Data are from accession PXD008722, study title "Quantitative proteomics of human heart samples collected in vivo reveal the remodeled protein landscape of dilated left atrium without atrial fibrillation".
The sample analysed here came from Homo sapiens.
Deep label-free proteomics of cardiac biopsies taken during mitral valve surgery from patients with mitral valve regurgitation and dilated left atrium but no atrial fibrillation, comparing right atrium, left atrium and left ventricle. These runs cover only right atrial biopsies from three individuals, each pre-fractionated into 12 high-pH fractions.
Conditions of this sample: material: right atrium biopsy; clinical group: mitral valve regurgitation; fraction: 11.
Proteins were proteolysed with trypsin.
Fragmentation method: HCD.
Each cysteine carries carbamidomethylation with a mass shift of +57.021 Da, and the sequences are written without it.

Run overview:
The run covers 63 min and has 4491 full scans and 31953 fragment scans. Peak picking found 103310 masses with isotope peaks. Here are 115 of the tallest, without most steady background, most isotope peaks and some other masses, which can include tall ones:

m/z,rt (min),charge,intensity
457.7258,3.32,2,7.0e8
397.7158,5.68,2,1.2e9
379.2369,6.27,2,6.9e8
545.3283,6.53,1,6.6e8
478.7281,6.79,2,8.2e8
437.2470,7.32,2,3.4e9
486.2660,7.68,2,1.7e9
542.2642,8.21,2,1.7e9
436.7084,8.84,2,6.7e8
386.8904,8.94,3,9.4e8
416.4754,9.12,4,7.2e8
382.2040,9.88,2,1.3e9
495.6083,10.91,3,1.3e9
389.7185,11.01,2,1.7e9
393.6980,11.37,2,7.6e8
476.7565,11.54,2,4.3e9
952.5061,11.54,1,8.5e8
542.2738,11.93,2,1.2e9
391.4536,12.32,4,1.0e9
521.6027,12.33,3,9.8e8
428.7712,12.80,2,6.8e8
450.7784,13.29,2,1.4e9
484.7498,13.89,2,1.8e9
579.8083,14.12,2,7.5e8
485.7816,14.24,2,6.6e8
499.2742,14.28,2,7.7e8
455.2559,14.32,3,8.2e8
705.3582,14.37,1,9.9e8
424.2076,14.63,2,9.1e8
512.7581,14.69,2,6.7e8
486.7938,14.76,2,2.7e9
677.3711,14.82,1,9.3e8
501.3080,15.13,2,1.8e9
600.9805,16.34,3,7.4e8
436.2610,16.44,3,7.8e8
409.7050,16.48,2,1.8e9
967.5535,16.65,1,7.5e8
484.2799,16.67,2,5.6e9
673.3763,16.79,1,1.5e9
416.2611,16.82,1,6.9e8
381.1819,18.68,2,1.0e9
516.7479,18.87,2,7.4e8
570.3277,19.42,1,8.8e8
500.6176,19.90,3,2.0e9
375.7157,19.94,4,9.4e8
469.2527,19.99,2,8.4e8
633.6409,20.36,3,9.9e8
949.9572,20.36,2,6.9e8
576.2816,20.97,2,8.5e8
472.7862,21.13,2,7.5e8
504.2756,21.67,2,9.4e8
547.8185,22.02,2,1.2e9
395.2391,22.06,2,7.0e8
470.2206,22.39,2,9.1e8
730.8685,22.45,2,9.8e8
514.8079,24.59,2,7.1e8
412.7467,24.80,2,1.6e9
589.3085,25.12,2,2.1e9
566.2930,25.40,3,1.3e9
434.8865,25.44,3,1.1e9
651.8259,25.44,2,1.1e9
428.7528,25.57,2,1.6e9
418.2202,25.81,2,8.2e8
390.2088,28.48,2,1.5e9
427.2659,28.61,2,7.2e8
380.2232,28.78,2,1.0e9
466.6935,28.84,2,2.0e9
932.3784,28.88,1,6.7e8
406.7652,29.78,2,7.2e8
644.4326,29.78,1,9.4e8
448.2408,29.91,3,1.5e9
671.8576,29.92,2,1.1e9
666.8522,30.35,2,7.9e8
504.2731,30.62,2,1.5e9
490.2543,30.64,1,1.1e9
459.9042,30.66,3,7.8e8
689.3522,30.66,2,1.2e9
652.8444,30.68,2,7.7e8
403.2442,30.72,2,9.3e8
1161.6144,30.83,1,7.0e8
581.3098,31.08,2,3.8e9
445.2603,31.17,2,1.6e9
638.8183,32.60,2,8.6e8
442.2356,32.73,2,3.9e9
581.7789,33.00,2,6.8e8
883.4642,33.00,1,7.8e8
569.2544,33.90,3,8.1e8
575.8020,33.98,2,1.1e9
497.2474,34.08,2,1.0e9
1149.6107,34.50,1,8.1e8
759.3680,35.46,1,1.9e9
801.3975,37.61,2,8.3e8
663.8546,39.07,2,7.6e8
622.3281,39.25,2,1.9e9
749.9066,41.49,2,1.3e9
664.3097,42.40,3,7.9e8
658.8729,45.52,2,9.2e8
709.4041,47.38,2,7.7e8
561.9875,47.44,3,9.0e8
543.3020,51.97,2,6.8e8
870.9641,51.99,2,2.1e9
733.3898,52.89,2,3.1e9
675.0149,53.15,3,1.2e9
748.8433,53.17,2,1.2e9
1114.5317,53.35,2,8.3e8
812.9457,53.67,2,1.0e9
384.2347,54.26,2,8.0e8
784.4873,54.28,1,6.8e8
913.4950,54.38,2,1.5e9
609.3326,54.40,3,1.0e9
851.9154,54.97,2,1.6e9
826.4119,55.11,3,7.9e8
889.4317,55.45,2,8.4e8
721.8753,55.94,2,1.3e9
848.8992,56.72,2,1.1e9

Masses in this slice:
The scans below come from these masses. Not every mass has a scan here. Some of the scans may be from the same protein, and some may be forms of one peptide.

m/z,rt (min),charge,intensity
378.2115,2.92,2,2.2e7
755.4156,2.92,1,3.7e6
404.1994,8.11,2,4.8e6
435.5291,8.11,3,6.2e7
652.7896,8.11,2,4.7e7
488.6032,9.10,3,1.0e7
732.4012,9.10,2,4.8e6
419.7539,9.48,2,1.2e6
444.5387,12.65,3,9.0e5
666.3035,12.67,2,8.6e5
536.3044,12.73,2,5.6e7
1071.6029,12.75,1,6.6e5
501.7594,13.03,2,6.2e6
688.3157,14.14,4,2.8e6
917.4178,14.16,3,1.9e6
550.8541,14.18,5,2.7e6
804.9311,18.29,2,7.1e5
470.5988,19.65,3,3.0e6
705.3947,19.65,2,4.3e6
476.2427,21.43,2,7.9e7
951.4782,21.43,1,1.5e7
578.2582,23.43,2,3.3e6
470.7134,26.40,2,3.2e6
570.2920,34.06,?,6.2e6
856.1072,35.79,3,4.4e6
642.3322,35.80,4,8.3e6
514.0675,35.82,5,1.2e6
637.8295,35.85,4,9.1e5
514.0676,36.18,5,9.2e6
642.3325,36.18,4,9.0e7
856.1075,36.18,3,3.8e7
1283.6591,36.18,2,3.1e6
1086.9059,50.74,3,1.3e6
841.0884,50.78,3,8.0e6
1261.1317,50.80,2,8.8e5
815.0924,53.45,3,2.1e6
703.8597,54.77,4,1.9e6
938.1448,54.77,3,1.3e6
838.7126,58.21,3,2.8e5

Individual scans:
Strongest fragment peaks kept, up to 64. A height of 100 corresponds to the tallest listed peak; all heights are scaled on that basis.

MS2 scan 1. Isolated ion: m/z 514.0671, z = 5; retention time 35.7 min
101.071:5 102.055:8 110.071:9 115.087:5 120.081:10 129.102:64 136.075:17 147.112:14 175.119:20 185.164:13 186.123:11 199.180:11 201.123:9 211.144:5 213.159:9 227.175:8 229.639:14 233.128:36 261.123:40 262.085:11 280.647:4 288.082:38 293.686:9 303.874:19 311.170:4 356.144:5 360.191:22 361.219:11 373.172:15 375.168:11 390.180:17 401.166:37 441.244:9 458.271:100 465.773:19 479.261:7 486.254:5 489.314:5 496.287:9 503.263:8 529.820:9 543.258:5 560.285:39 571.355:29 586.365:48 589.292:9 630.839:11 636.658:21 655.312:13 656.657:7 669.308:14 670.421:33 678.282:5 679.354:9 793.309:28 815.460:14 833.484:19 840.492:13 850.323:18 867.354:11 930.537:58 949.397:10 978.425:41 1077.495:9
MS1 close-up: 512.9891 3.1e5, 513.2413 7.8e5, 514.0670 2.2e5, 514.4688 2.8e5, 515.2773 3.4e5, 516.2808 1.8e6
ID: KM(ox)NLGVGAYRDDN(deam)GKPYVLPSVR
Reliability: probable, 85%
Could also be: another sequence or form, outside chance, 15%
Protein: Aspartate aminotransferase, mitochondrial (GOT2, P00505)
Matched peaks:
m/z 136.075: imm. Y
m/z 175.119: y1
m/z 229.639: y4++
m/z 280.647: b5++
m/z 288.082: int. DN(deam)G
m/z 360.191: int. PYV
m/z 361.219: y3
m/z 375.168: int. M(ox)NL
m/z 390.180: b3
m/z 441.244: y4-NH3
m/z 458.271: y4
m/z 465.773: y8++
m/z 496.287: b5-CH4SO
m/z 503.263: b4
m/z 529.820: y9++
m/z 543.258: b5-NH3
m/z 560.285: b5
m/z 571.355: y5
m/z 636.658: y17+++
m/z 670.421: y6
m/z 833.484: y7
m/z 930.537: y8

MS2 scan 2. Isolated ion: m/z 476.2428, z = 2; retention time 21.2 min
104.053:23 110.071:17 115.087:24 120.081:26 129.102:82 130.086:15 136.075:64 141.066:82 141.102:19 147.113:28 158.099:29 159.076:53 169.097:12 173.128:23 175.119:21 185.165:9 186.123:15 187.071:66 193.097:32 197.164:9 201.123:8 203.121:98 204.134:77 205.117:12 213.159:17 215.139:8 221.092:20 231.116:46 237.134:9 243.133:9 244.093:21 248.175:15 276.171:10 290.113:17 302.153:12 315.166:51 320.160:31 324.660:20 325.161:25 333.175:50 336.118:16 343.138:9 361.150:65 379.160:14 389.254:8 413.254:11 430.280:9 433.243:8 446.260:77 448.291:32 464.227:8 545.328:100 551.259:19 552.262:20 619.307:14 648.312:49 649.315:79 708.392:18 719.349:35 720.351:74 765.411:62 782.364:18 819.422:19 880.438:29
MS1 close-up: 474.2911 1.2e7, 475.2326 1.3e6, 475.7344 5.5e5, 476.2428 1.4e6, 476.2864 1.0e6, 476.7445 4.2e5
ID: ADGYVLEGK
Reliability: secure, 99%
Could also be: none close
Protein: Small ribosomal subunit protein eS8 (RPS8, P62241)
Matched peaks:
m/z 129.102: y1-H2O
m/z 130.086: y1-NH3
m/z 136.075: imm. Y
m/z 147.113: y1
m/z 159.076: a2
m/z 186.123: y2-H2O
m/z 187.071: b2
m/z 204.134: y2
m/z 244.093: b3
m/z 315.166: y3-H2O
m/z 320.160: int. GYV
m/z 333.175: y3
m/z 336.118: int. DGY
m/z 433.243: int. GYVL
m/z 446.260: y4
m/z 545.328: y5
m/z 619.307: b6
m/z 708.392: y6
m/z 765.411: y7
m/z 880.438: y8

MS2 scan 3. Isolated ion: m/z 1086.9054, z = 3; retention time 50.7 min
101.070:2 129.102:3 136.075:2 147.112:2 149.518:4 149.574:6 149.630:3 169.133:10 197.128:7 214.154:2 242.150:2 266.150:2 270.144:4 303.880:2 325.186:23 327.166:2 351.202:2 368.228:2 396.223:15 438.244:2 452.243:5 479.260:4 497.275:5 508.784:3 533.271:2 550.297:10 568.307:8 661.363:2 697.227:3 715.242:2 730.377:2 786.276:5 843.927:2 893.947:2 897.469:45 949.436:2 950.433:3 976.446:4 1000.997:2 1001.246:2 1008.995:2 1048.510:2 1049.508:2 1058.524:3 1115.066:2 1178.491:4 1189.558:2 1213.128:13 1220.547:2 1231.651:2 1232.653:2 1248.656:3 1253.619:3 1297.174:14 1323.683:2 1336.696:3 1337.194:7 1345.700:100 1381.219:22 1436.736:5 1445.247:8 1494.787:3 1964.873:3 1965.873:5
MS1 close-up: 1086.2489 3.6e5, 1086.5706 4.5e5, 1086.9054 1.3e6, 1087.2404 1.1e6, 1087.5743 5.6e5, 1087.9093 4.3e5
ID: no confident match

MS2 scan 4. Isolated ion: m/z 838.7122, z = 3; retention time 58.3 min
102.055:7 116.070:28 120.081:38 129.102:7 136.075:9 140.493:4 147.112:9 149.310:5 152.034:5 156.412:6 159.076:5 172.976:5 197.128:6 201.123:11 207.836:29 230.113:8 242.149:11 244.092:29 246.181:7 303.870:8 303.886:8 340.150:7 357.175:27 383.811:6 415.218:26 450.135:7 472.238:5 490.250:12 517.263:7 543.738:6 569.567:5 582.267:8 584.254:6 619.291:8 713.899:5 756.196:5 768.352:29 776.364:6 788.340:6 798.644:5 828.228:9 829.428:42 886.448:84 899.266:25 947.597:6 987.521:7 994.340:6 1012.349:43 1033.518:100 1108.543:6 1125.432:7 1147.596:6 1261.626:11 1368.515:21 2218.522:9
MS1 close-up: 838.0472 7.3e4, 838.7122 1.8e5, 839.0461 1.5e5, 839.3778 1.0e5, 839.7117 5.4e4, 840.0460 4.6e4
ID: ASSDCCM(ox)ALLQDIFGPLEEDVK
Reliability: secure, 99%
Could also be: none close
Protein: Guanylate-binding protein 2 (GBP2, P32456)
Matched peaks:
m/z 102.055: imm. E
m/z 120.081: imm. F
m/z 129.102: y1-H2O
m/z 147.112: y1
m/z 159.076: b2
m/z 242.149: int. LQ
m/z 244.092: int. QD
m/z 246.181: y2
m/z 357.175: int. LQD
m/z 415.218: y7++
m/z 472.238: y4-H2O
m/z 490.250: y4
m/z 517.263: y9++
m/z 584.254: int. PLEED
m/z 619.291: y5
m/z 828.228: b7
m/z 829.428: y7
m/z 886.448: y8
m/z 899.266: b8
m/z 994.340: b9-H2O
m/z 1012.349: b9
m/z 1033.518: y9
m/z 1125.432: b10
m/z 1261.626: y11
m/z 1368.515: b12

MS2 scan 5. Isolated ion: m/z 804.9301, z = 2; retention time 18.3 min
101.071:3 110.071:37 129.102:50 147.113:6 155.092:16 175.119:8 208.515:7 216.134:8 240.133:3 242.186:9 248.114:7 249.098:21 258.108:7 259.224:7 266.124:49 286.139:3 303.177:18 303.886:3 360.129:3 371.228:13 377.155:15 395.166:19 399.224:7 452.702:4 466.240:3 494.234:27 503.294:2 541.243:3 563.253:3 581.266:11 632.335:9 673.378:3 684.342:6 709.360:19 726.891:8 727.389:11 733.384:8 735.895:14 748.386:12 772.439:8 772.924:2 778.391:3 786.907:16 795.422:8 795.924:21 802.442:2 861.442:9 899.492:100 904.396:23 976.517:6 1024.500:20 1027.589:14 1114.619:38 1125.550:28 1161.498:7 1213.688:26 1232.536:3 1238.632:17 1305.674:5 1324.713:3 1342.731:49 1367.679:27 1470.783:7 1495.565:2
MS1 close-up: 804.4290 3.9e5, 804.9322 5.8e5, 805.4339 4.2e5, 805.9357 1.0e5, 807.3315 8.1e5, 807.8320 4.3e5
ID: HQEVSKPAVSLEQR isolated at M+1
Reliability: secure, 99%
Could also be: none close
Protein: Caprin-2 (CAPRIN2, Q6IMN6)
Matched peaks:
m/z 101.071: imm. Q
m/z 110.071: imm. H
m/z 175.119: y1
m/z 216.134: int. SK
m/z 248.114: b2-H2O
m/z 249.098: b2-NH3
m/z 258.108: int. QE
m/z 266.124: b2
m/z 303.177: y2
m/z 371.228: int. AVSL
m/z 377.155: b3-H2O
m/z 395.166: b3
m/z 466.240: a4
m/z 494.234: b4
m/z 563.253: b5-H2O
m/z 581.266: b5
m/z 632.335: y5
m/z 709.360: b6
m/z 726.891: y13-H2O++
m/z 727.389: y13-NH3++
m/z 735.895: y13++
m/z 795.422: p-H2O++
m/z 795.924: p-H2O++ M+1
m/z 802.442: y7
m/z 899.492: y8
m/z 976.517: b9
m/z 1027.589: y9
m/z 1114.619: y10
m/z 1213.688: y11
m/z 1305.674: b12
m/z 1324.713: y12-H2O
m/z 1342.731: y12
m/z 1470.783: y13

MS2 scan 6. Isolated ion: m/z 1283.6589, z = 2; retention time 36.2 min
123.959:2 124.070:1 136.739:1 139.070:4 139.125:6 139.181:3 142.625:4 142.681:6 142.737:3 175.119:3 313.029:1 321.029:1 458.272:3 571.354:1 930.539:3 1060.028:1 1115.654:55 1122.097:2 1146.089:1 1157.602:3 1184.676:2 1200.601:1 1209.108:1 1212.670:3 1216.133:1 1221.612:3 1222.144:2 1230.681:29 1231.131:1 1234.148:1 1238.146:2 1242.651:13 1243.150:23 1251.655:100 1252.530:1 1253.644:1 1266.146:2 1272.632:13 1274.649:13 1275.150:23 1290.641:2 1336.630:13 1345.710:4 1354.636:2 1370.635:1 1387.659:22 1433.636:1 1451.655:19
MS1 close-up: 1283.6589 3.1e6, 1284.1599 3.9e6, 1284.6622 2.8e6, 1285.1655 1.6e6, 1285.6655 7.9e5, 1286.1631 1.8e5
Same neutral mass as scan 1, in a different charge state. The peaks in common include scan 1's y1, y4, y5 and y8.
ID: KM(ox)NLGVGAYRDDN(deam)GKPYVLPSVR
Reliability: probable, 90%
Could also be: none close
Protein: Aspartate aminotransferase, mitochondrial (GOT2, P00505)
Matched peaks:
m/z 175.119: y1
m/z 458.272: y4
m/z 571.354: y5
m/z 930.539: y8
m/z 1115.654: y10
m/z 1146.089: y21++
m/z 1157.602: b11-CH4SO
m/z 1212.670: y11-H2O
m/z 1221.612: b11
m/z 1230.681: y11
m/z 1251.655: p-CH4SO++
m/z 1272.632: b12-CH4SO
m/z 1274.649: p-H2O++
m/z 1275.150: p-NH3++
m/z 1336.630: b12
m/z 1345.710: y12
m/z 1387.659: b13-CH4SO
m/z 1433.636: b13-H2O
m/z 1451.655: b13

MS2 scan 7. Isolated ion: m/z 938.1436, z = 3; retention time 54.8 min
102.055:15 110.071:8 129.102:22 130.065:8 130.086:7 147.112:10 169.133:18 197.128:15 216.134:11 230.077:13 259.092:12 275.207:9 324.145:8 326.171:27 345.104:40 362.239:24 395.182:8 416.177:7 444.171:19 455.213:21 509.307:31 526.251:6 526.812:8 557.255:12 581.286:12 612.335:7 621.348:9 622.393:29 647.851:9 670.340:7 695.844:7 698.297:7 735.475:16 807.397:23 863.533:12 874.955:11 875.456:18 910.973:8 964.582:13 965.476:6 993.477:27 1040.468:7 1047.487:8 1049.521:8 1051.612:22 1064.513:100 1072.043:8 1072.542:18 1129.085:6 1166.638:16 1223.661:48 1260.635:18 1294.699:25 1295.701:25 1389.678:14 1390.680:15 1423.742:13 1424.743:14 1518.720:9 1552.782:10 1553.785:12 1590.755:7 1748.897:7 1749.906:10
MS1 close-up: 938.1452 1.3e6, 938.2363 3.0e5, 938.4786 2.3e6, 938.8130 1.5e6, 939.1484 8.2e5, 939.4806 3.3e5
ID: DNDVLLHWAPVEEAGDSTQILFSKK
Reliability: secure, 99%
Could also be: none close
Protein: TBC1 domain family member 17 (TBC1D17, Q9HA65)
Matched peaks:
m/z 102.055: imm. E
m/z 110.071: imm. H
m/z 129.102: y1-H2O
m/z 130.086: y1-NH3
m/z 147.112: y1
m/z 169.133: int. PV-CO
m/z 197.128: int. PV
m/z 216.134: int. SK
m/z 230.077: b2
m/z 259.092: int. EE
m/z 275.207: y2
m/z 324.145: int. HW
m/z 326.171: int. PVE
m/z 345.104: b3
m/z 362.239: y3
m/z 395.182: int. HWA
m/z 416.177: a4
m/z 444.171: b4
m/z 455.213: int. PVEE
m/z 509.307: y4
m/z 526.251: int. PVEEA
m/z 557.255: b5
m/z 581.286: b10++
m/z 612.335: y11++
m/z 622.393: y5
m/z 647.851: y12++
m/z 670.340: b6
m/z 735.475: y6
m/z 807.397: b7
m/z 863.533: y7
m/z 874.955: y16++
m/z 875.456: y16++ M+1
m/z 964.582: y8
m/z 965.476: a8
m/z 993.477: b8
m/z 1047.487: b9-NH3
m/z 1051.612: y9
m/z 1064.513: b9
m/z 1072.043: y19++
m/z 1072.542: y19++ M+1
m/z 1166.638: y10
m/z 1223.661: y11
m/z 1260.635: b11
m/z 1294.699: y12
m/z 1295.701: y12 M+1
m/z 1389.678: b12
m/z 1390.680: b12 M+1
m/z 1423.742: y13
m/z 1424.743: y13 M+1
m/z 1518.720: b13
m/z 1552.782: y14
m/z 1553.785: y14 M+1
m/z 1748.897: y16
m/z 1749.906: y16 M+1

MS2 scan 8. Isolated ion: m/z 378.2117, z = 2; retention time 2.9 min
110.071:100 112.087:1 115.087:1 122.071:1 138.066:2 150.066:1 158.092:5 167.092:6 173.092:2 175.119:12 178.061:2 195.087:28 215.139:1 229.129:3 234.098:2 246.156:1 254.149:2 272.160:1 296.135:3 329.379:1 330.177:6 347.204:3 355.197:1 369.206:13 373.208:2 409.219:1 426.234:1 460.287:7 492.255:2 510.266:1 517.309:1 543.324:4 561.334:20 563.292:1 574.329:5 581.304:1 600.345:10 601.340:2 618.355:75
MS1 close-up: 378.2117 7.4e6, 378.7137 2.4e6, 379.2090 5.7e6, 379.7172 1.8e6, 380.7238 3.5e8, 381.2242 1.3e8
ID: HGTITAR
Reliability: secure, 99%
Could also be: none close
Protein: CCA tRNA nucleotidyltransferase 1, mitochondrial (TRNT1, Q96Q11)
Matched peaks:
m/z 110.071: imm. H
m/z 112.087: imm. R-NH3
m/z 158.092: y1-NH3
m/z 167.092: a2
m/z 173.092: int. TA
m/z 175.119: y1
m/z 195.087: b2
m/z 215.139: int. TI
m/z 229.129: y2-NH3
m/z 246.156: y2
m/z 254.149: int. GTI-H2O
m/z 272.160: int. GTI
m/z 296.135: b3
m/z 330.177: y3-NH3
m/z 347.204: y3
m/z 369.206: p-H2O++
m/z 373.208: int. GTIT
m/z 409.219: b4
m/z 460.287: y4
m/z 492.255: b5-H2O
m/z 510.266: b5
m/z 543.324: y5-H2O
m/z 561.334: y5
m/z 563.292: b6-H2O
m/z 581.304: b6
m/z 600.345: y6-H2O
m/z 618.355: y6

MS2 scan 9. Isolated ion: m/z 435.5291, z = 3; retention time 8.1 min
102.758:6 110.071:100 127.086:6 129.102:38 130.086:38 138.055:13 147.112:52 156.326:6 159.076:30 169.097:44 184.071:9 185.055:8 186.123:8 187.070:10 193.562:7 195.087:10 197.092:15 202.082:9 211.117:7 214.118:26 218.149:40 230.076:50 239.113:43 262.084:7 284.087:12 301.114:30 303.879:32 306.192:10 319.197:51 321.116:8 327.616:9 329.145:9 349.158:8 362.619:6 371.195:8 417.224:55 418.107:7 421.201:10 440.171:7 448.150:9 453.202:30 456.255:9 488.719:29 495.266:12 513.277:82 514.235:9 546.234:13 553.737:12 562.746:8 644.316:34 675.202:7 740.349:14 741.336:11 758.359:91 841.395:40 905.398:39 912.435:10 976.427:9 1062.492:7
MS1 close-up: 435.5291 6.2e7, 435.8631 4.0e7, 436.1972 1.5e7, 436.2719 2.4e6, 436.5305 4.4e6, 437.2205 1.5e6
ID: VNDAM(ox)NMGHTAK
Reliability: secure, 99%
Could also be: none close
Protein: Ubiquinone biosynthesis protein COQ9, mitochondrial (COQ9, O75208)
Matched peaks:
m/z 110.071: imm. H
m/z 129.102: y1-H2O
m/z 130.086: y1-NH3
m/z 147.112: y1
m/z 159.076: int. DA-CO
m/z 186.123: a2
m/z 187.070: int. DA
m/z 195.087: int. GH
m/z 197.092: b2-NH3
m/z 202.082: int. ND-CO
m/z 211.117: int. HT-CO
m/z 214.118: b2
m/z 218.149: y2
m/z 230.076: int. ND
m/z 239.113: int. HT
m/z 262.084: int. M(ox)N
m/z 301.114: int. NDA
m/z 319.197: y3
m/z 329.145: b3
m/z 421.201: y8-CH4SO++
m/z 440.171: int. NMGH
m/z 448.150: int. NDAM(ox)
m/z 453.202: y8++
m/z 456.255: y4
m/z 488.719: y9++
m/z 495.266: y5-H2O
m/z 513.277: y5
m/z 514.235: y10-CH4SO++
m/z 546.234: y10++
m/z 644.316: y6
m/z 740.349: y7-H2O
m/z 741.336: y7-NH3
m/z 758.359: y7
m/z 841.395: y8-CH4SO
m/z 905.398: y8
m/z 912.435: y9-CH4SO
m/z 976.427: y9

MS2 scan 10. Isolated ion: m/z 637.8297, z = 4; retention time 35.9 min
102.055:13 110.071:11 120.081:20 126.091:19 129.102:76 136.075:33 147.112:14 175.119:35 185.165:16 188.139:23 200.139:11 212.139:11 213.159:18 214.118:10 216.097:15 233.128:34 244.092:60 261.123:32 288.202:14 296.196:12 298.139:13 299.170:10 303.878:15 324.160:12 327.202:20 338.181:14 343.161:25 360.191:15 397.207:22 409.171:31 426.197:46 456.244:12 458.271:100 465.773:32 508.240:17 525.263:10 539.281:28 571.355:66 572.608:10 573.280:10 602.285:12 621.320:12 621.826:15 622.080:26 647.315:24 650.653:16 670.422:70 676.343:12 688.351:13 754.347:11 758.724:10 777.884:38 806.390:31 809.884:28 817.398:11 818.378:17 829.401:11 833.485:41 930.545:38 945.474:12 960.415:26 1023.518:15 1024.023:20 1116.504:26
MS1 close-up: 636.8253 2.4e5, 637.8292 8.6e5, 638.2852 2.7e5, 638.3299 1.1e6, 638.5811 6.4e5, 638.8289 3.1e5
ID: none found

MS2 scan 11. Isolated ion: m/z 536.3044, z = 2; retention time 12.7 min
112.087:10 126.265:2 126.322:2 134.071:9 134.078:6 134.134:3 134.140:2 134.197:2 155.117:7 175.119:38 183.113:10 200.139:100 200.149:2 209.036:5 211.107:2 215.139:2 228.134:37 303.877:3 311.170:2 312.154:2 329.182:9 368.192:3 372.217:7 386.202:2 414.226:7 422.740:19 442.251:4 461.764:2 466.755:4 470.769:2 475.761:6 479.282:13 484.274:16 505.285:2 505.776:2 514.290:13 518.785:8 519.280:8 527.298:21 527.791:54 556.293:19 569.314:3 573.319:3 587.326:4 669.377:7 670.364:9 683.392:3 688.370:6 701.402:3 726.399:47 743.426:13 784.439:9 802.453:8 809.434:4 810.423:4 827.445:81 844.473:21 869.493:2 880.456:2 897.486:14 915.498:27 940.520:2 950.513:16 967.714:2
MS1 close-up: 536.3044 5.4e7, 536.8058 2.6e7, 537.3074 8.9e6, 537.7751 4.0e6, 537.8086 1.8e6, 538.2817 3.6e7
ID: NLTGLNQRR
Reliability: secure, 99%
Could also be: none close
Protein: Ubiquinone biosynthesis protein COQ9, mitochondrial (COQ9, O75208)
Matched peaks:
m/z 112.087: imm. R-NH3
m/z 175.119: y1
m/z 200.139: a2
m/z 211.107: b2-NH3
m/z 215.139: int. LT
m/z 228.134: b2
m/z 311.170: b3-H2O
m/z 312.154: b3-NH3
m/z 329.182: b3
m/z 368.192: b4-H2O
m/z 372.217: y6++
m/z 386.202: b4
m/z 414.226: y7-NH3++
m/z 422.740: y7++
m/z 442.251: y3-NH3
m/z 470.769: y8-NH3++
m/z 479.282: y8++
m/z 527.298: p-H2O++
m/z 527.791: p-NH3++
m/z 556.293: y4-NH3
m/z 573.319: y4
m/z 669.377: y5-NH3
m/z 726.399: y6-NH3
m/z 743.426: y6
m/z 827.445: y7-NH3
m/z 844.473: y7
m/z 869.493: a8
m/z 880.456: b8-NH3
m/z 897.486: b8

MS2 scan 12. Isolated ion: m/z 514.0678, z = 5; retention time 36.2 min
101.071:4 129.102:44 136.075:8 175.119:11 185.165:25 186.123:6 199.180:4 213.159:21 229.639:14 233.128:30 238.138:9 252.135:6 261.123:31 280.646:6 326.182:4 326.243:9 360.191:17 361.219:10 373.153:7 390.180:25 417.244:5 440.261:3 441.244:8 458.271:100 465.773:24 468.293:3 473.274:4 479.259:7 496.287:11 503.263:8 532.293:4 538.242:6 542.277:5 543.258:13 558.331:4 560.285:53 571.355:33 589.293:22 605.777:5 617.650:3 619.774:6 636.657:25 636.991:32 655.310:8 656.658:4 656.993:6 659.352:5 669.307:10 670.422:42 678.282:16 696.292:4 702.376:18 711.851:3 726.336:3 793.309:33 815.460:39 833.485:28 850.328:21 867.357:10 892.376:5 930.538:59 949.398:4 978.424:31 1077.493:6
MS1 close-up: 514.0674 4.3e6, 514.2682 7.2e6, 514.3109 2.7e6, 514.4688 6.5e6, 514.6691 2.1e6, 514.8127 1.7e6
The same neutral mass as scan 6, in a different charge state and at about the same time. The peaks in common include that scan's y1, y4, y5 and y8.
ID: KM(ox)NLGVGAYRDDN(deam)GKPYVLPSVR
Reliability: uncertain, 50%
Could also be: another sequence or form, uncertain, 50%
Protein: Aspartate aminotransferase, mitochondrial (GOT2, P00505), if the peptide is right
Matched peaks:
m/z 136.075: imm. Y
m/z 175.119: y1
m/z 185.165: int. VL-CO
m/z 186.123: int. GK
m/z 213.159: int. VL
m/z 229.639: y4++
m/z 233.128: int. PY-CO
m/z 252.135: b4++
m/z 261.123: int. PY
m/z 280.646: b5++
m/z 326.182: b3-CH4SO
m/z 360.191: int. PYV
m/z 361.219: y3
m/z 373.153: b3-NH3
m/z 390.180: b3
m/z 417.244: y7++
m/z 440.261: y4-H2O
m/z 441.244: y4-NH3
m/z 458.271: y4
m/z 465.773: y8++
m/z 473.274: int. PYVL
m/z 496.287: b5-CH4SO
m/z 503.263: b4
m/z 532.293: a5
m/z 542.277: b5-H2O
m/z 543.258: b5-NH3
m/z 558.331: y10++
m/z 560.285: b5
m/z 571.355: y5
m/z 617.650: y16+++
m/z 636.657: y17+++
m/z 636.991: y17+++ M+1
m/z 659.352: b6
m/z 670.422: y6
m/z 726.336: b13++
m/z 833.485: y7
m/z 930.538: y8

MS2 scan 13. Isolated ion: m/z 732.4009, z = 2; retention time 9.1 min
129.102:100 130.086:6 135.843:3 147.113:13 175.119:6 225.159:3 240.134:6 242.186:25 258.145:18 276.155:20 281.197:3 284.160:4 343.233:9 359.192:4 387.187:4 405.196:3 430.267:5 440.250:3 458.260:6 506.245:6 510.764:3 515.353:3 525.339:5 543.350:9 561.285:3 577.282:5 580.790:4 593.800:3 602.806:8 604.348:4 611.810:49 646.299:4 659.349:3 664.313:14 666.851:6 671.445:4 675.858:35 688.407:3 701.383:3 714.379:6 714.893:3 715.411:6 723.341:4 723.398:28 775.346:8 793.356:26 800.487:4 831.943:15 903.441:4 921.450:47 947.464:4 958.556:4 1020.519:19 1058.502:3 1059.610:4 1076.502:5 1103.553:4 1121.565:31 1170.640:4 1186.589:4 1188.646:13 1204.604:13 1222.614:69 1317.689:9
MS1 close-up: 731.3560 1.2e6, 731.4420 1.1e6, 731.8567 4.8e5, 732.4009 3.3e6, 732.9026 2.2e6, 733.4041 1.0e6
ID: IKTTVKESATEEK
Reliability: secure, 99%
Could also be: none close
Protein: Dynactin subunit 2 (DCTN2, Q13561)
Matched peaks:
m/z 129.102: y1-H2O
m/z 130.086: y1-NH3
m/z 147.113: y1
m/z 225.159: b2-NH3
m/z 242.186: b2
m/z 258.145: y2-H2O
m/z 276.155: y2
m/z 343.233: b3
m/z 387.187: y3-H2O
m/z 405.196: y3
m/z 430.267: int. KTTV
m/z 458.260: int. TVKE
m/z 506.245: y4
m/z 510.764: y9++
m/z 515.353: a5
m/z 525.339: b5-H2O
m/z 543.350: b5
m/z 561.285: y10++
m/z 577.282: y5
m/z 602.806: y11-H2O++
m/z 611.810: y11++
m/z 646.299: y6-H2O
m/z 659.349: b12++
m/z 664.313: y6
m/z 666.851: y12-H2O++
m/z 671.445: b6
m/z 675.858: y12++
m/z 723.398: p-H2O++
m/z 775.346: y7-H2O
m/z 793.356: y7
m/z 800.487: b7
m/z 903.441: y8-H2O
m/z 921.450: y8
m/z 958.556: b9
m/z 1020.519: y9
m/z 1059.610: b10
m/z 1103.553: y10-H2O
m/z 1121.565: y10
m/z 1170.640: b11-H2O
m/z 1188.646: b11
m/z 1204.604: y11-H2O
m/z 1222.614: y11
m/z 1317.689: b12

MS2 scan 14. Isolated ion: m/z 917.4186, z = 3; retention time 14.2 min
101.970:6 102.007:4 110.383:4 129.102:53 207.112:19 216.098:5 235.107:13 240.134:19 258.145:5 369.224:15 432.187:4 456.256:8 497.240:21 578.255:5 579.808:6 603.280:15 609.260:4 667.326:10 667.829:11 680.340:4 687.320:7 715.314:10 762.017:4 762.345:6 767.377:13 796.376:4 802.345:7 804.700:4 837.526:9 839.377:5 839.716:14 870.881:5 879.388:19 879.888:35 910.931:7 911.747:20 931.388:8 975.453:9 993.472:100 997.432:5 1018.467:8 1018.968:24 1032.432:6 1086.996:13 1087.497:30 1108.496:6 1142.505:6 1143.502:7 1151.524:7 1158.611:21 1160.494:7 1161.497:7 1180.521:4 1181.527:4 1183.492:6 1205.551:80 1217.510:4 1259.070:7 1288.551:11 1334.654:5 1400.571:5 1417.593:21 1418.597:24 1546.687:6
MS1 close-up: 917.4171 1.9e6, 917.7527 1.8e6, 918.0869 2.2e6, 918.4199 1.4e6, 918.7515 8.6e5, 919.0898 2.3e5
ID: SFSQQHSETQGAEKPDPESSHSPPR
Reliability: secure, 99%
Could also be: none close
Protein: Ubiquinone biosynthesis protein COQ9, mitochondrial (COQ9, O75208)
Matched peaks:
m/z 207.112: a2
m/z 216.098: int. SQ
m/z 235.107: b2
m/z 240.134: int. EK-H2O
m/z 258.145: int. EK
m/z 369.224: y3
m/z 432.187: b4-H2O
m/z 456.256: y4
m/z 497.240: y9++
m/z 578.255: b5
m/z 603.280: y11++
m/z 609.260: b11++
m/z 667.326: y12++
m/z 667.829: y12++ M+1
m/z 680.340: y6
m/z 687.320: a6
m/z 715.314: b6
m/z 767.377: y7
m/z 802.345: b7
m/z 839.377: y23+++
m/z 870.881: b16-NH3++
m/z 879.388: b16++
m/z 879.888: b16++ M+1
m/z 911.747: p-NH3+++
m/z 931.388: b8
m/z 975.453: y9-H2O
m/z 993.472: y9
m/z 1018.467: y19++
m/z 1032.432: b9
m/z 1086.996: y20++
m/z 1087.497: y20++ M+1
m/z 1108.496: y10
m/z 1160.494: b10
m/z 1161.497: b10 M+1
m/z 1205.551: y11
m/z 1217.510: b11
m/z 1288.551: b12
m/z 1400.571: b13-NH3
m/z 1417.593: b13
m/z 1418.597: b13 M+1

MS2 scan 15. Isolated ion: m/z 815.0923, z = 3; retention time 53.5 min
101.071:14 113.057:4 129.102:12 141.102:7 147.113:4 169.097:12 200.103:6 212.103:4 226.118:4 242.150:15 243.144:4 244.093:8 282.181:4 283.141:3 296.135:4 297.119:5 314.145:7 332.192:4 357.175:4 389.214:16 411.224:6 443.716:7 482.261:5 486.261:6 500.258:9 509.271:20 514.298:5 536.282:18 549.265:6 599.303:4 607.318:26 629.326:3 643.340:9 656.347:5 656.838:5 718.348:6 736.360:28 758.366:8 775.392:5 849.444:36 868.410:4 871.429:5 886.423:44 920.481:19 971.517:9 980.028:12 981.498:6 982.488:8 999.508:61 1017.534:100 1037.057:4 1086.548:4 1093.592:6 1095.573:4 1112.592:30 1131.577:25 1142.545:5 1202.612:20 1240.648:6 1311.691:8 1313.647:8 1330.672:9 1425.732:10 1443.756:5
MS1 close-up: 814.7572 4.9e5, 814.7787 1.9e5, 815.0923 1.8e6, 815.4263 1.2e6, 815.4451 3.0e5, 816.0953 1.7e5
ID: IQGTLEDQ(deam)IISANPLLEAFGNAK
Reliability: outside chance, 25%
Could also be: IQ(deam)GTLEDQIISANPLLEAFGNAK, outside chance, 15%; another sequence or form, uncertain, 60%
Too few site-determining ions to place the modification firmly.
Protein: Myosin-2 (MYH2, Q9UKX2), if the peptide is right
Matched peaks for the leading candidate:
m/z 101.071: imm. Q
m/z 129.102: y1-H2O
m/z 147.113: y1
m/z 212.103: int. NP
m/z 242.150: b2
m/z 283.141: int. ANP
m/z 332.192: y3
m/z 389.214: y4
m/z 536.282: y5
m/z 607.318: y6
m/z 718.348: y7-H2O
m/z 736.360: y7
m/z 849.444: y8
m/z 868.410: b8-H2O

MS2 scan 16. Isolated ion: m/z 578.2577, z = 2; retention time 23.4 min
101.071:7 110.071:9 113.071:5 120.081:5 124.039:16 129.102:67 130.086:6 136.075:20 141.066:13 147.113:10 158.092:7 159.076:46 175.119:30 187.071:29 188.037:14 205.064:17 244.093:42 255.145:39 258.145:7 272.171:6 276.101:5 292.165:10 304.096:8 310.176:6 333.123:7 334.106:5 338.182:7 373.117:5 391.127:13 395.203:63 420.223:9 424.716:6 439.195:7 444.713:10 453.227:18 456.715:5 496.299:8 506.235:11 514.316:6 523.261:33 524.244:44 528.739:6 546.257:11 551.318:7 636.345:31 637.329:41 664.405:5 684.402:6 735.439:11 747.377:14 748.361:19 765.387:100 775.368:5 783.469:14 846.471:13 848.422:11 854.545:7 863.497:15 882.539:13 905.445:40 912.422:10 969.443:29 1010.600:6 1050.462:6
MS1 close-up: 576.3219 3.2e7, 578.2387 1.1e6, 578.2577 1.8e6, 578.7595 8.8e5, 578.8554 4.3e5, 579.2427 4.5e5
ID: DAGM(ox)QLQ(deam)GYR
Reliability: probable, 90%
Could also be: DAGM(ox)Q(deam)LQGYR, outside chance, 5%
Too few site-determining ions to place the modification firmly.
Protein: Aspartate aminotransferase, mitochondrial (GOT2, P00505)
Matched peaks for the leading candidate:
m/z 101.071: imm. Q
m/z 136.075: imm. Y
m/z 158.092: y1-NH3
m/z 159.076: a2
m/z 175.119: y1
m/z 187.071: b2
m/z 205.064: int. GM(ox)
m/z 244.093: b3
m/z 276.101: int. M(ox)Q
m/z 333.123: int. GM(ox)Q
m/z 338.182: y2
m/z 373.117: b4-H2O
m/z 391.127: b4
m/z 395.203: y3
m/z 424.716: y7-CH4SO++
m/z 456.715: y7++
m/z 506.235: y4-H2O
m/z 524.244: y4
m/z 546.257: p-CH4SO++
m/z 637.329: y5
m/z 748.361: y6-NH3
m/z 765.387: y6
m/z 848.422: y7-CH4SO
m/z 905.445: y8-CH4SO
m/z 912.422: y7
m/z 969.443: y8

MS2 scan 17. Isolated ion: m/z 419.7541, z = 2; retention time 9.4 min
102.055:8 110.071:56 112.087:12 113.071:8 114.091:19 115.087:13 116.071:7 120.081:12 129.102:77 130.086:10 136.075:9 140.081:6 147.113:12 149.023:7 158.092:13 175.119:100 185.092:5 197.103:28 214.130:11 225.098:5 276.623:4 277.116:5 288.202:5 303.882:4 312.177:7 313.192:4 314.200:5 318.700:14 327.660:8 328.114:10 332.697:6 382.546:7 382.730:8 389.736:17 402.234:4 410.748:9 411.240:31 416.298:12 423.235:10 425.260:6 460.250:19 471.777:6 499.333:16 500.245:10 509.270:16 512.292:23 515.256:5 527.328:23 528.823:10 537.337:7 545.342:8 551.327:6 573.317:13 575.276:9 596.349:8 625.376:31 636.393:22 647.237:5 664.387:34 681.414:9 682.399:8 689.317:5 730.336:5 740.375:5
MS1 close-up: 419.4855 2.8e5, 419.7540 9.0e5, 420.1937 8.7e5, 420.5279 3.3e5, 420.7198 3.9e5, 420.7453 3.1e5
ID: GRLSLHR
Reliability: uncertain, 60%
Could also be: GRLSIHR, outside chance, 35%
The sequence fits with Ile and with Leu.
Protein: Nicotinamide phosphoribosyltransferase (NAMPT, P43490) (or a close relative)
Matched peaks for the leading candidate:
m/z 110.071: imm. H
m/z 112.087: imm. R-NH3
m/z 158.092: y1-NH3
m/z 175.119: y1
m/z 197.103: b2-NH3
m/z 214.130: b2
m/z 312.177: y2
m/z 313.192: y5++
m/z 332.697: b6++
m/z 382.730: y6-NH3++
m/z 410.748: p-H2O++
m/z 411.240: p-NH3++
m/z 425.260: y3
m/z 499.333: a5
m/z 512.292: y4
m/z 527.328: b5
m/z 625.376: y5
m/z 636.393: a6
m/z 664.387: b6

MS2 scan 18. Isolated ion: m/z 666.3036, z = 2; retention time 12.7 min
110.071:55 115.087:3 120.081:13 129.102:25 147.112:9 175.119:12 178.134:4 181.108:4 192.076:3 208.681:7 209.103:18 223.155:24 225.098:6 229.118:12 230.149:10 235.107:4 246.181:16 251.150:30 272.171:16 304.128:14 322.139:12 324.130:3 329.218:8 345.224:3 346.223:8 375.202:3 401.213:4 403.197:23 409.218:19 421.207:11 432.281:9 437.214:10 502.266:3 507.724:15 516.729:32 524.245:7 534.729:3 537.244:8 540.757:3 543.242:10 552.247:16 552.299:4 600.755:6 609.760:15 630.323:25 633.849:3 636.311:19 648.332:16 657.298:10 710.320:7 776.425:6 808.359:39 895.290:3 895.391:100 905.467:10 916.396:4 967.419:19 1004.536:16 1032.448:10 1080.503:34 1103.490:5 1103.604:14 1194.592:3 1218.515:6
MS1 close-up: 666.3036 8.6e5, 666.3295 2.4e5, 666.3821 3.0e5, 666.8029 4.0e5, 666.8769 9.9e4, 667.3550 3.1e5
ID: IDAHSGDVCTTR
Reliability: secure, 99%
Could also be: none close
Protein: Protocadherin-16 (DCHS1, Q96JQ0)
Matched peaks:
m/z 110.071: imm. H
m/z 175.119: y1
m/z 181.108: int. AH-CO
m/z 209.103: int. AH
m/z 225.098: int. HS
m/z 229.118: b2
m/z 324.130: int. DAH
m/z 409.218: a4
m/z 437.214: b4
m/z 507.724: y9-H2O++
m/z 516.729: y9++
m/z 524.245: b5
m/z 537.244: y4
m/z 543.242: y10-H2O++
m/z 552.247: y10++
m/z 600.755: y11-H2O++
m/z 609.760: y11++
m/z 636.311: y5
m/z 657.298: p-H2O++
m/z 808.359: y7
m/z 895.391: y8
m/z 1032.448: y9
m/z 1103.490: y10
m/z 1218.515: y11
Probably co-isolated: TKVVESTKDLGR (2+, m/z 666.88): b2 230.149, b3 329.218, y3 345.224, y7 776.425, y8 905.467, y9 1004.536, y10 1103.604

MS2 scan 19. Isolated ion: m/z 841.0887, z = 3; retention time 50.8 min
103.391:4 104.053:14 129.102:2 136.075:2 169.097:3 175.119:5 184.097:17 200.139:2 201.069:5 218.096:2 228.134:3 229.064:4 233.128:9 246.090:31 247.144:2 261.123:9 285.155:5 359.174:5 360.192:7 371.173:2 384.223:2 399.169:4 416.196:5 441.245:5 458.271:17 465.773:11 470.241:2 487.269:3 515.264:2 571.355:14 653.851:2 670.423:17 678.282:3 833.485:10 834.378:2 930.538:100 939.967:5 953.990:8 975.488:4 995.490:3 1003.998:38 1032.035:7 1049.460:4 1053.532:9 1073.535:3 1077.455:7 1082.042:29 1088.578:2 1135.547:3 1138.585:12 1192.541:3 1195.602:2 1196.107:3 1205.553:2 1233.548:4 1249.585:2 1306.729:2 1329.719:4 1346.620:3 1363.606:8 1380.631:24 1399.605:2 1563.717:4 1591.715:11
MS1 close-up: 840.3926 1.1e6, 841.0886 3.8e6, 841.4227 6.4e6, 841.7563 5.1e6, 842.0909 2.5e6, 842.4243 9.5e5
Compared with scan 1, the neutral mass is about 45.05 Da lighter. Shared peaks include scan 1's y1, y4, y5, y6, y7, y8 and y8++.
ID: MNLGVGAYRDDNGK(succ)PYVLPSVR
Reliability: probable, 90%
Could also be: none close
Protein: Aspartate aminotransferase, mitochondrial (GOT2, P00505)
Matched peaks:
m/z 104.053: imm. M
m/z 136.075: imm. Y
m/z 175.119: y1
m/z 200.139: int. NL-CO
m/z 218.096: a2
m/z 228.134: int. NL
m/z 229.064: b2-NH3
m/z 233.128: int. PY-CO
m/z 246.090: b2
m/z 261.123: int. PY
m/z 285.155: int. NLG
m/z 359.174: b3
m/z 360.192: int. PYV
m/z 384.223: int. NLGV
m/z 399.169: b4-NH3
m/z 416.196: b4
m/z 441.245: y4-NH3
m/z 458.271: y4
m/z 465.773: y8++
m/z 487.269: a5
m/z 515.264: b5
m/z 571.355: y5
m/z 670.423: y6
m/z 833.485: y7
m/z 930.538: y8
m/z 939.967: y15++
m/z 975.488: y16++
m/z 995.490: y17-NH3++
m/z 1003.998: y17++
m/z 1053.532: y18++
m/z 1073.535: y19-NH3++
m/z 1082.042: y19++
m/z 1138.585: y20++
m/z 1192.541: b11
m/z 1195.602: y21++
m/z 1196.107: y21++ M+1
m/z 1329.719: y11
m/z 1363.606: b13
m/z 1563.717: a14
m/z 1591.715: b14

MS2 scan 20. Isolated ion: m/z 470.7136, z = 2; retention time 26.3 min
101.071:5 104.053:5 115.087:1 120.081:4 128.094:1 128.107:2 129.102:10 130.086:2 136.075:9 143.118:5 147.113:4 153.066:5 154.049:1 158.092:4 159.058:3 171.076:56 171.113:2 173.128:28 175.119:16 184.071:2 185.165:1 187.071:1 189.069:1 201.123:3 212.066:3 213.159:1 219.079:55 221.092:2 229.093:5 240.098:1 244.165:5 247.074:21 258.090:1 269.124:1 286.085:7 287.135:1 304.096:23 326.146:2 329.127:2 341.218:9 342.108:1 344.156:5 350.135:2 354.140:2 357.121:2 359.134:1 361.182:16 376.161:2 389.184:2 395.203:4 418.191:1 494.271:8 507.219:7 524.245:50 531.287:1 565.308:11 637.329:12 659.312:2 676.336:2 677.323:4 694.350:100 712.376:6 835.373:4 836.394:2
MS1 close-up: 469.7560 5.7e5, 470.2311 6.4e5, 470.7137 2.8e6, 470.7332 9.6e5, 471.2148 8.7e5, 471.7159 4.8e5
ID: N(deam)MGLYGER
Reliability: secure, 99%
Could also be: none close
Protein: Aspartate aminotransferase, mitochondrial (GOT2, P00505)
Matched peaks:
m/z 104.053: imm. M
m/z 136.075: imm. Y
m/z 143.118: int. GL-CO
m/z 158.092: y1-NH3
m/z 171.113: int. GL
m/z 175.119: y1
m/z 187.071: int. GE
m/z 189.069: int. MG
m/z 219.079: a2
m/z 221.092: int. YG
m/z 247.074: b2
m/z 286.085: b3-H2O
m/z 287.135: y2-NH3
m/z 304.096: b3
m/z 344.156: y3-NH3
m/z 350.135: int. YGE
m/z 361.182: y3
m/z 507.219: y4-NH3
m/z 524.245: y4
m/z 637.329: y5
m/z 676.336: y6-H2O
m/z 677.323: y6-NH3
m/z 694.350: y6

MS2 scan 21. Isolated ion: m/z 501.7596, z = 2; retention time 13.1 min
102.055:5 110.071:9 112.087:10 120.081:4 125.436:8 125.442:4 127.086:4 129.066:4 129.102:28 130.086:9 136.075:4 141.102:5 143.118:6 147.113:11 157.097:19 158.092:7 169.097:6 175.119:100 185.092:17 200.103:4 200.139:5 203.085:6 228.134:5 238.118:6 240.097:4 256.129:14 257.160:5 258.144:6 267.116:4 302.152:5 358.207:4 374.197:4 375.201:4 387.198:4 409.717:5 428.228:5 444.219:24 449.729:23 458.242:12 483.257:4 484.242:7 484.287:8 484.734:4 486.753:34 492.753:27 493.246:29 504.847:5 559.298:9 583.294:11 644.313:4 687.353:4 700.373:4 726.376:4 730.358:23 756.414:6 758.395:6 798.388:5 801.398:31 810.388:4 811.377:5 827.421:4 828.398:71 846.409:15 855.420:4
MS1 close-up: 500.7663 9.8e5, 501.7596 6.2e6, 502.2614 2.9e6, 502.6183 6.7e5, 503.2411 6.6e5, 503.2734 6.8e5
ID: SPAFRGPDR
Reliability: secure, 99%
Could also be: none close
Protein: Cdc42 effector protein 4 (CDC42EP4, Q9H3Q1)
Matched peaks:
m/z 112.087: imm. R-NH3
m/z 120.081: imm. F
m/z 141.102: int. PA-CO
m/z 157.097: a2
m/z 158.092: y1-NH3
m/z 169.097: int. PA
m/z 175.119: y1
m/z 185.092: b2
m/z 228.134: a3
m/z 238.118: b3-H2O
m/z 256.129: b3
m/z 374.197: y6++
m/z 387.198: y3
m/z 409.717: y7++
m/z 444.219: y4
m/z 449.729: y8-NH3++
m/z 458.242: y8++
m/z 492.753: p-H2O++
m/z 493.246: p-NH3++
m/z 559.298: b5
m/z 583.294: y5-NH3
m/z 730.358: y6-NH3
m/z 801.398: y7-NH3
m/z 810.388: b8-H2O
m/z 811.377: b8-NH3
m/z 828.398: b8

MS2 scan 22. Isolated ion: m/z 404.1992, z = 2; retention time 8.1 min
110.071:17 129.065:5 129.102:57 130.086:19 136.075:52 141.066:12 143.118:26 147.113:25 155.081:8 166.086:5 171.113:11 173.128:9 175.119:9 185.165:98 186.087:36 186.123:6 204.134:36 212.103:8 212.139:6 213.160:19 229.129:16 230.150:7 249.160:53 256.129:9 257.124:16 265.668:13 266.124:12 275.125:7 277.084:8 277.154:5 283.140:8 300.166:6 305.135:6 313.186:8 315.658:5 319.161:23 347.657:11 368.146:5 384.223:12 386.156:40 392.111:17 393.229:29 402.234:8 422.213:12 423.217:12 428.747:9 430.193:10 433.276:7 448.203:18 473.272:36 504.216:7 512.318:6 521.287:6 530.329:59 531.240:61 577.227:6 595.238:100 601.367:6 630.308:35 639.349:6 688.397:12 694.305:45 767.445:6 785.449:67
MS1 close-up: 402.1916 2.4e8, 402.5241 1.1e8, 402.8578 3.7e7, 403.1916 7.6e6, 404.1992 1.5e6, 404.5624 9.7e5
ID: LVM(ox)EDGK
Reliability: secure, 99%
Could also be: none close
Protein: Glutamine--tRNA ligase (QARS1, P47897)
Matched peaks:
m/z 129.102: y1-H2O
m/z 130.086: y1-NH3
m/z 147.113: y1
m/z 185.165: a2
m/z 186.123: y2-H2O
m/z 204.134: y2
m/z 213.160: b2
m/z 315.658: y6-CH4SO++
m/z 319.161: y3
m/z 347.657: y6++
m/z 392.111: int. M(ox)ED
m/z 430.193: y4-H2O
m/z 448.203: y4
m/z 531.240: y5-CH4SO
m/z 577.227: y5-H2O
m/z 595.238: y5
m/z 630.308: y6-CH4SO
m/z 694.305: y6

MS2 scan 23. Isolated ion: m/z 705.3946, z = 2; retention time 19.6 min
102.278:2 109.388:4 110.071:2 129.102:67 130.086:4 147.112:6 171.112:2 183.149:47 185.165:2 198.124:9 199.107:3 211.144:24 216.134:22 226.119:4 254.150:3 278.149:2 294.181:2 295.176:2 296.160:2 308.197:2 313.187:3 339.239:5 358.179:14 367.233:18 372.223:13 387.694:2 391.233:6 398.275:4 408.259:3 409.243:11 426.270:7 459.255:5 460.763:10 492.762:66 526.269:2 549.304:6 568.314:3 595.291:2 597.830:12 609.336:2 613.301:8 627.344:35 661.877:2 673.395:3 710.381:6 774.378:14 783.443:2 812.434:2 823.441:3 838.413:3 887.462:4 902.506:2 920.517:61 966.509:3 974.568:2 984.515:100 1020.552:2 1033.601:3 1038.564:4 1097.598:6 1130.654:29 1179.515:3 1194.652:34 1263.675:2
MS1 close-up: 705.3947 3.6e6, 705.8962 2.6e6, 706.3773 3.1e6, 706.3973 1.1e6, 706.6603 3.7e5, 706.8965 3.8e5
ID: SKPIPIM(ox)PASPQK
Reliability: secure, 99%
Could also be: none close
Protein: Dynamin-1-like protein (DNM1L, O00429)
Matched peaks:
m/z 129.102: y1-H2O
m/z 130.086: y1-NH3
m/z 147.112: y1
m/z 183.149: int. PI-CO
m/z 198.124: b2-H2O
m/z 199.107: b2-NH3
m/z 211.144: int. PI
m/z 216.134: b2
m/z 226.119: int. PQ
m/z 295.176: b3-H2O
m/z 296.160: b3-NH3
m/z 308.197: int. PIP
m/z 313.187: b3
m/z 339.239: int. KPI
m/z 358.179: int. PIM(ox)
m/z 372.223: y3
m/z 387.694: y7++
m/z 398.275: a4
m/z 408.259: b4-H2O
m/z 409.243: b4-NH3
m/z 426.270: b4
m/z 459.255: y4
m/z 460.763: y9-CH4SO++
m/z 492.762: y9++
m/z 526.269: int. PIM(ox)PA
m/z 549.304: y10++
m/z 568.314: b11++
m/z 597.830: y11++
m/z 609.336: y6-H2O
m/z 613.301: int. PIM(ox)PAS
m/z 627.344: y6
m/z 661.877: y12++
m/z 673.395: p-CH4SO++
m/z 710.381: y7-CH4SO
m/z 774.378: y7
m/z 783.443: b7
m/z 887.462: y8
m/z 920.517: y9-CH4SO
m/z 966.509: y9-H2O
m/z 974.568: b10-CH4SO
m/z 984.515: y9
m/z 1020.552: b10-H2O
m/z 1033.601: y10-CH4SO
m/z 1038.564: b10
m/z 1097.598: y10
m/z 1130.654: y11-CH4SO
m/z 1194.652: y11
m/z 1263.675: b12

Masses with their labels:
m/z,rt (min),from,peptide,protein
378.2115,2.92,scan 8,HGTITAR,TRNT1
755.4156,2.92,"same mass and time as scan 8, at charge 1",HGTITAR,TRNT1
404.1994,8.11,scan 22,LVM(ox)EDGK,QARS1
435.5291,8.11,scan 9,VNDAM(ox)NMGHTAK,COQ9
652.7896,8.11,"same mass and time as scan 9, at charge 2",VNDAM(ox)NMGHTAK,COQ9
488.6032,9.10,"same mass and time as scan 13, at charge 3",IKTTVKESATEEK,DCTN2
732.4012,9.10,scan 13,IKTTVKESATEEK,DCTN2
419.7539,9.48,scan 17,GRLSLHR (I or L uncertain),NAMPT (or a close relative)
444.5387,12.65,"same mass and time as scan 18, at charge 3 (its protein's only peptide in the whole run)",IDAHSGDVCTTR,DCHS1 (rests on one peptide)
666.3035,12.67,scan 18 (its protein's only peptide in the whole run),IDAHSGDVCTTR,DCHS1 (rests on one peptide)
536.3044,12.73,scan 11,NLTGLNQRR,COQ9
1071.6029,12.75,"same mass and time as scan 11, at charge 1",NLTGLNQRR,COQ9
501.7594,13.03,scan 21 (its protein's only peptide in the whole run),SPAFRGPDR,CDC42EP4 (rests on one peptide)
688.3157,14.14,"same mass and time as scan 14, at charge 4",SFSQQHSETQGAEKPDPESSHSPPR,COQ9
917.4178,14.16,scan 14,SFSQQHSETQGAEKPDPESSHSPPR,COQ9
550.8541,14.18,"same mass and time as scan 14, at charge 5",SFSQQHSETQGAEKPDPESSHSPPR,COQ9
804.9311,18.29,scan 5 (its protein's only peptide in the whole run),HQEVSKPAVSLEQR isolated at M+1,CAPRIN2 (rests on one peptide)
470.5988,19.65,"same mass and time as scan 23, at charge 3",SKPIPIM(ox)PASPQK,DNM1L
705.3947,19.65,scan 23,SKPIPIM(ox)PASPQK,DNM1L
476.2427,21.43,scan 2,ADGYVLEGK,RPS8
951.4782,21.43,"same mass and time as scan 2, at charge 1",ADGYVLEGK,RPS8
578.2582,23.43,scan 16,DAGM(ox)QLQ(deam)GYR (site uncertain),GOT2
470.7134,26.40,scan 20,N(deam)MGLYGER,GOT2
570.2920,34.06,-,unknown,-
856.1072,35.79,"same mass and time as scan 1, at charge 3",KM(ox)NLGVGAYRDDN(deam)GKPYVLPSVR,GOT2
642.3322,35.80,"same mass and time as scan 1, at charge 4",KM(ox)NLGVGAYRDDN(deam)GKPYVLPSVR,GOT2
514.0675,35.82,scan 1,KM(ox)NLGVGAYRDDN(deam)GKPYVLPSVR,GOT2
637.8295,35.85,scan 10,unknown,-
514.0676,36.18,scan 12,KM(ox)NLGVGAYRDDN(deam)GKPYVLPSVR (uncertain),"GOT2, if the peptide is right"
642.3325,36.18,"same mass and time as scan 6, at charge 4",KM(ox)NLGVGAYRDDN(deam)GKPYVLPSVR,GOT2
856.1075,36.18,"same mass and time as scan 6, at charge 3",KM(ox)NLGVGAYRDDN(deam)GKPYVLPSVR,GOT2
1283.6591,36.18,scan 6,KM(ox)NLGVGAYRDDN(deam)GKPYVLPSVR,GOT2
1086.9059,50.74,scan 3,unknown,-
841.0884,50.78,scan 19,MNLGVGAYRDDNGK(succ)PYVLPSVR,GOT2
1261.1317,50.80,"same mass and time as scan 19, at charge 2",MNLGVGAYRDDNGK(succ)PYVLPSVR,GOT2
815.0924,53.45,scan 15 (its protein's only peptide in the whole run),IQGTLEDQ(deam)IISANPLLEAFGNAK (only a guess),"MYH2, if the peptide is right (rests on one peptide)"
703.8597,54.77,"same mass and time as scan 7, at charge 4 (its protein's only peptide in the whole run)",DNDVLLHWAPVEEAGDSTQILFSKK,TBC1D17 (rests on one peptide)
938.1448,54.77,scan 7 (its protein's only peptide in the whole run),DNDVLLHWAPVEEAGDSTQILFSKK,TBC1D17 (rests on one peptide)
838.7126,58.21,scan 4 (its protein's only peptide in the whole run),ASSDCCM(ox)ALLQDIFGPLEEDVK,GBP2 (rests on one peptide)

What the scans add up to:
- Scans 1, 6, 16, 19 and 20: 4 peptides of Aspartate aminotransferase, mitochondrial (GOT2, P00505). These scans cover residues 59-81, 171-180 and 280-287 of its 430 residues. Scan 12 may belong here too.
- Scans 9, 11 and 14: 3 peptides of Ubiquinone biosynthesis protein COQ9, mitochondrial (COQ9, O75208). These scans cover residues 57-81, 277-288 and 310-318 of its 318 residues.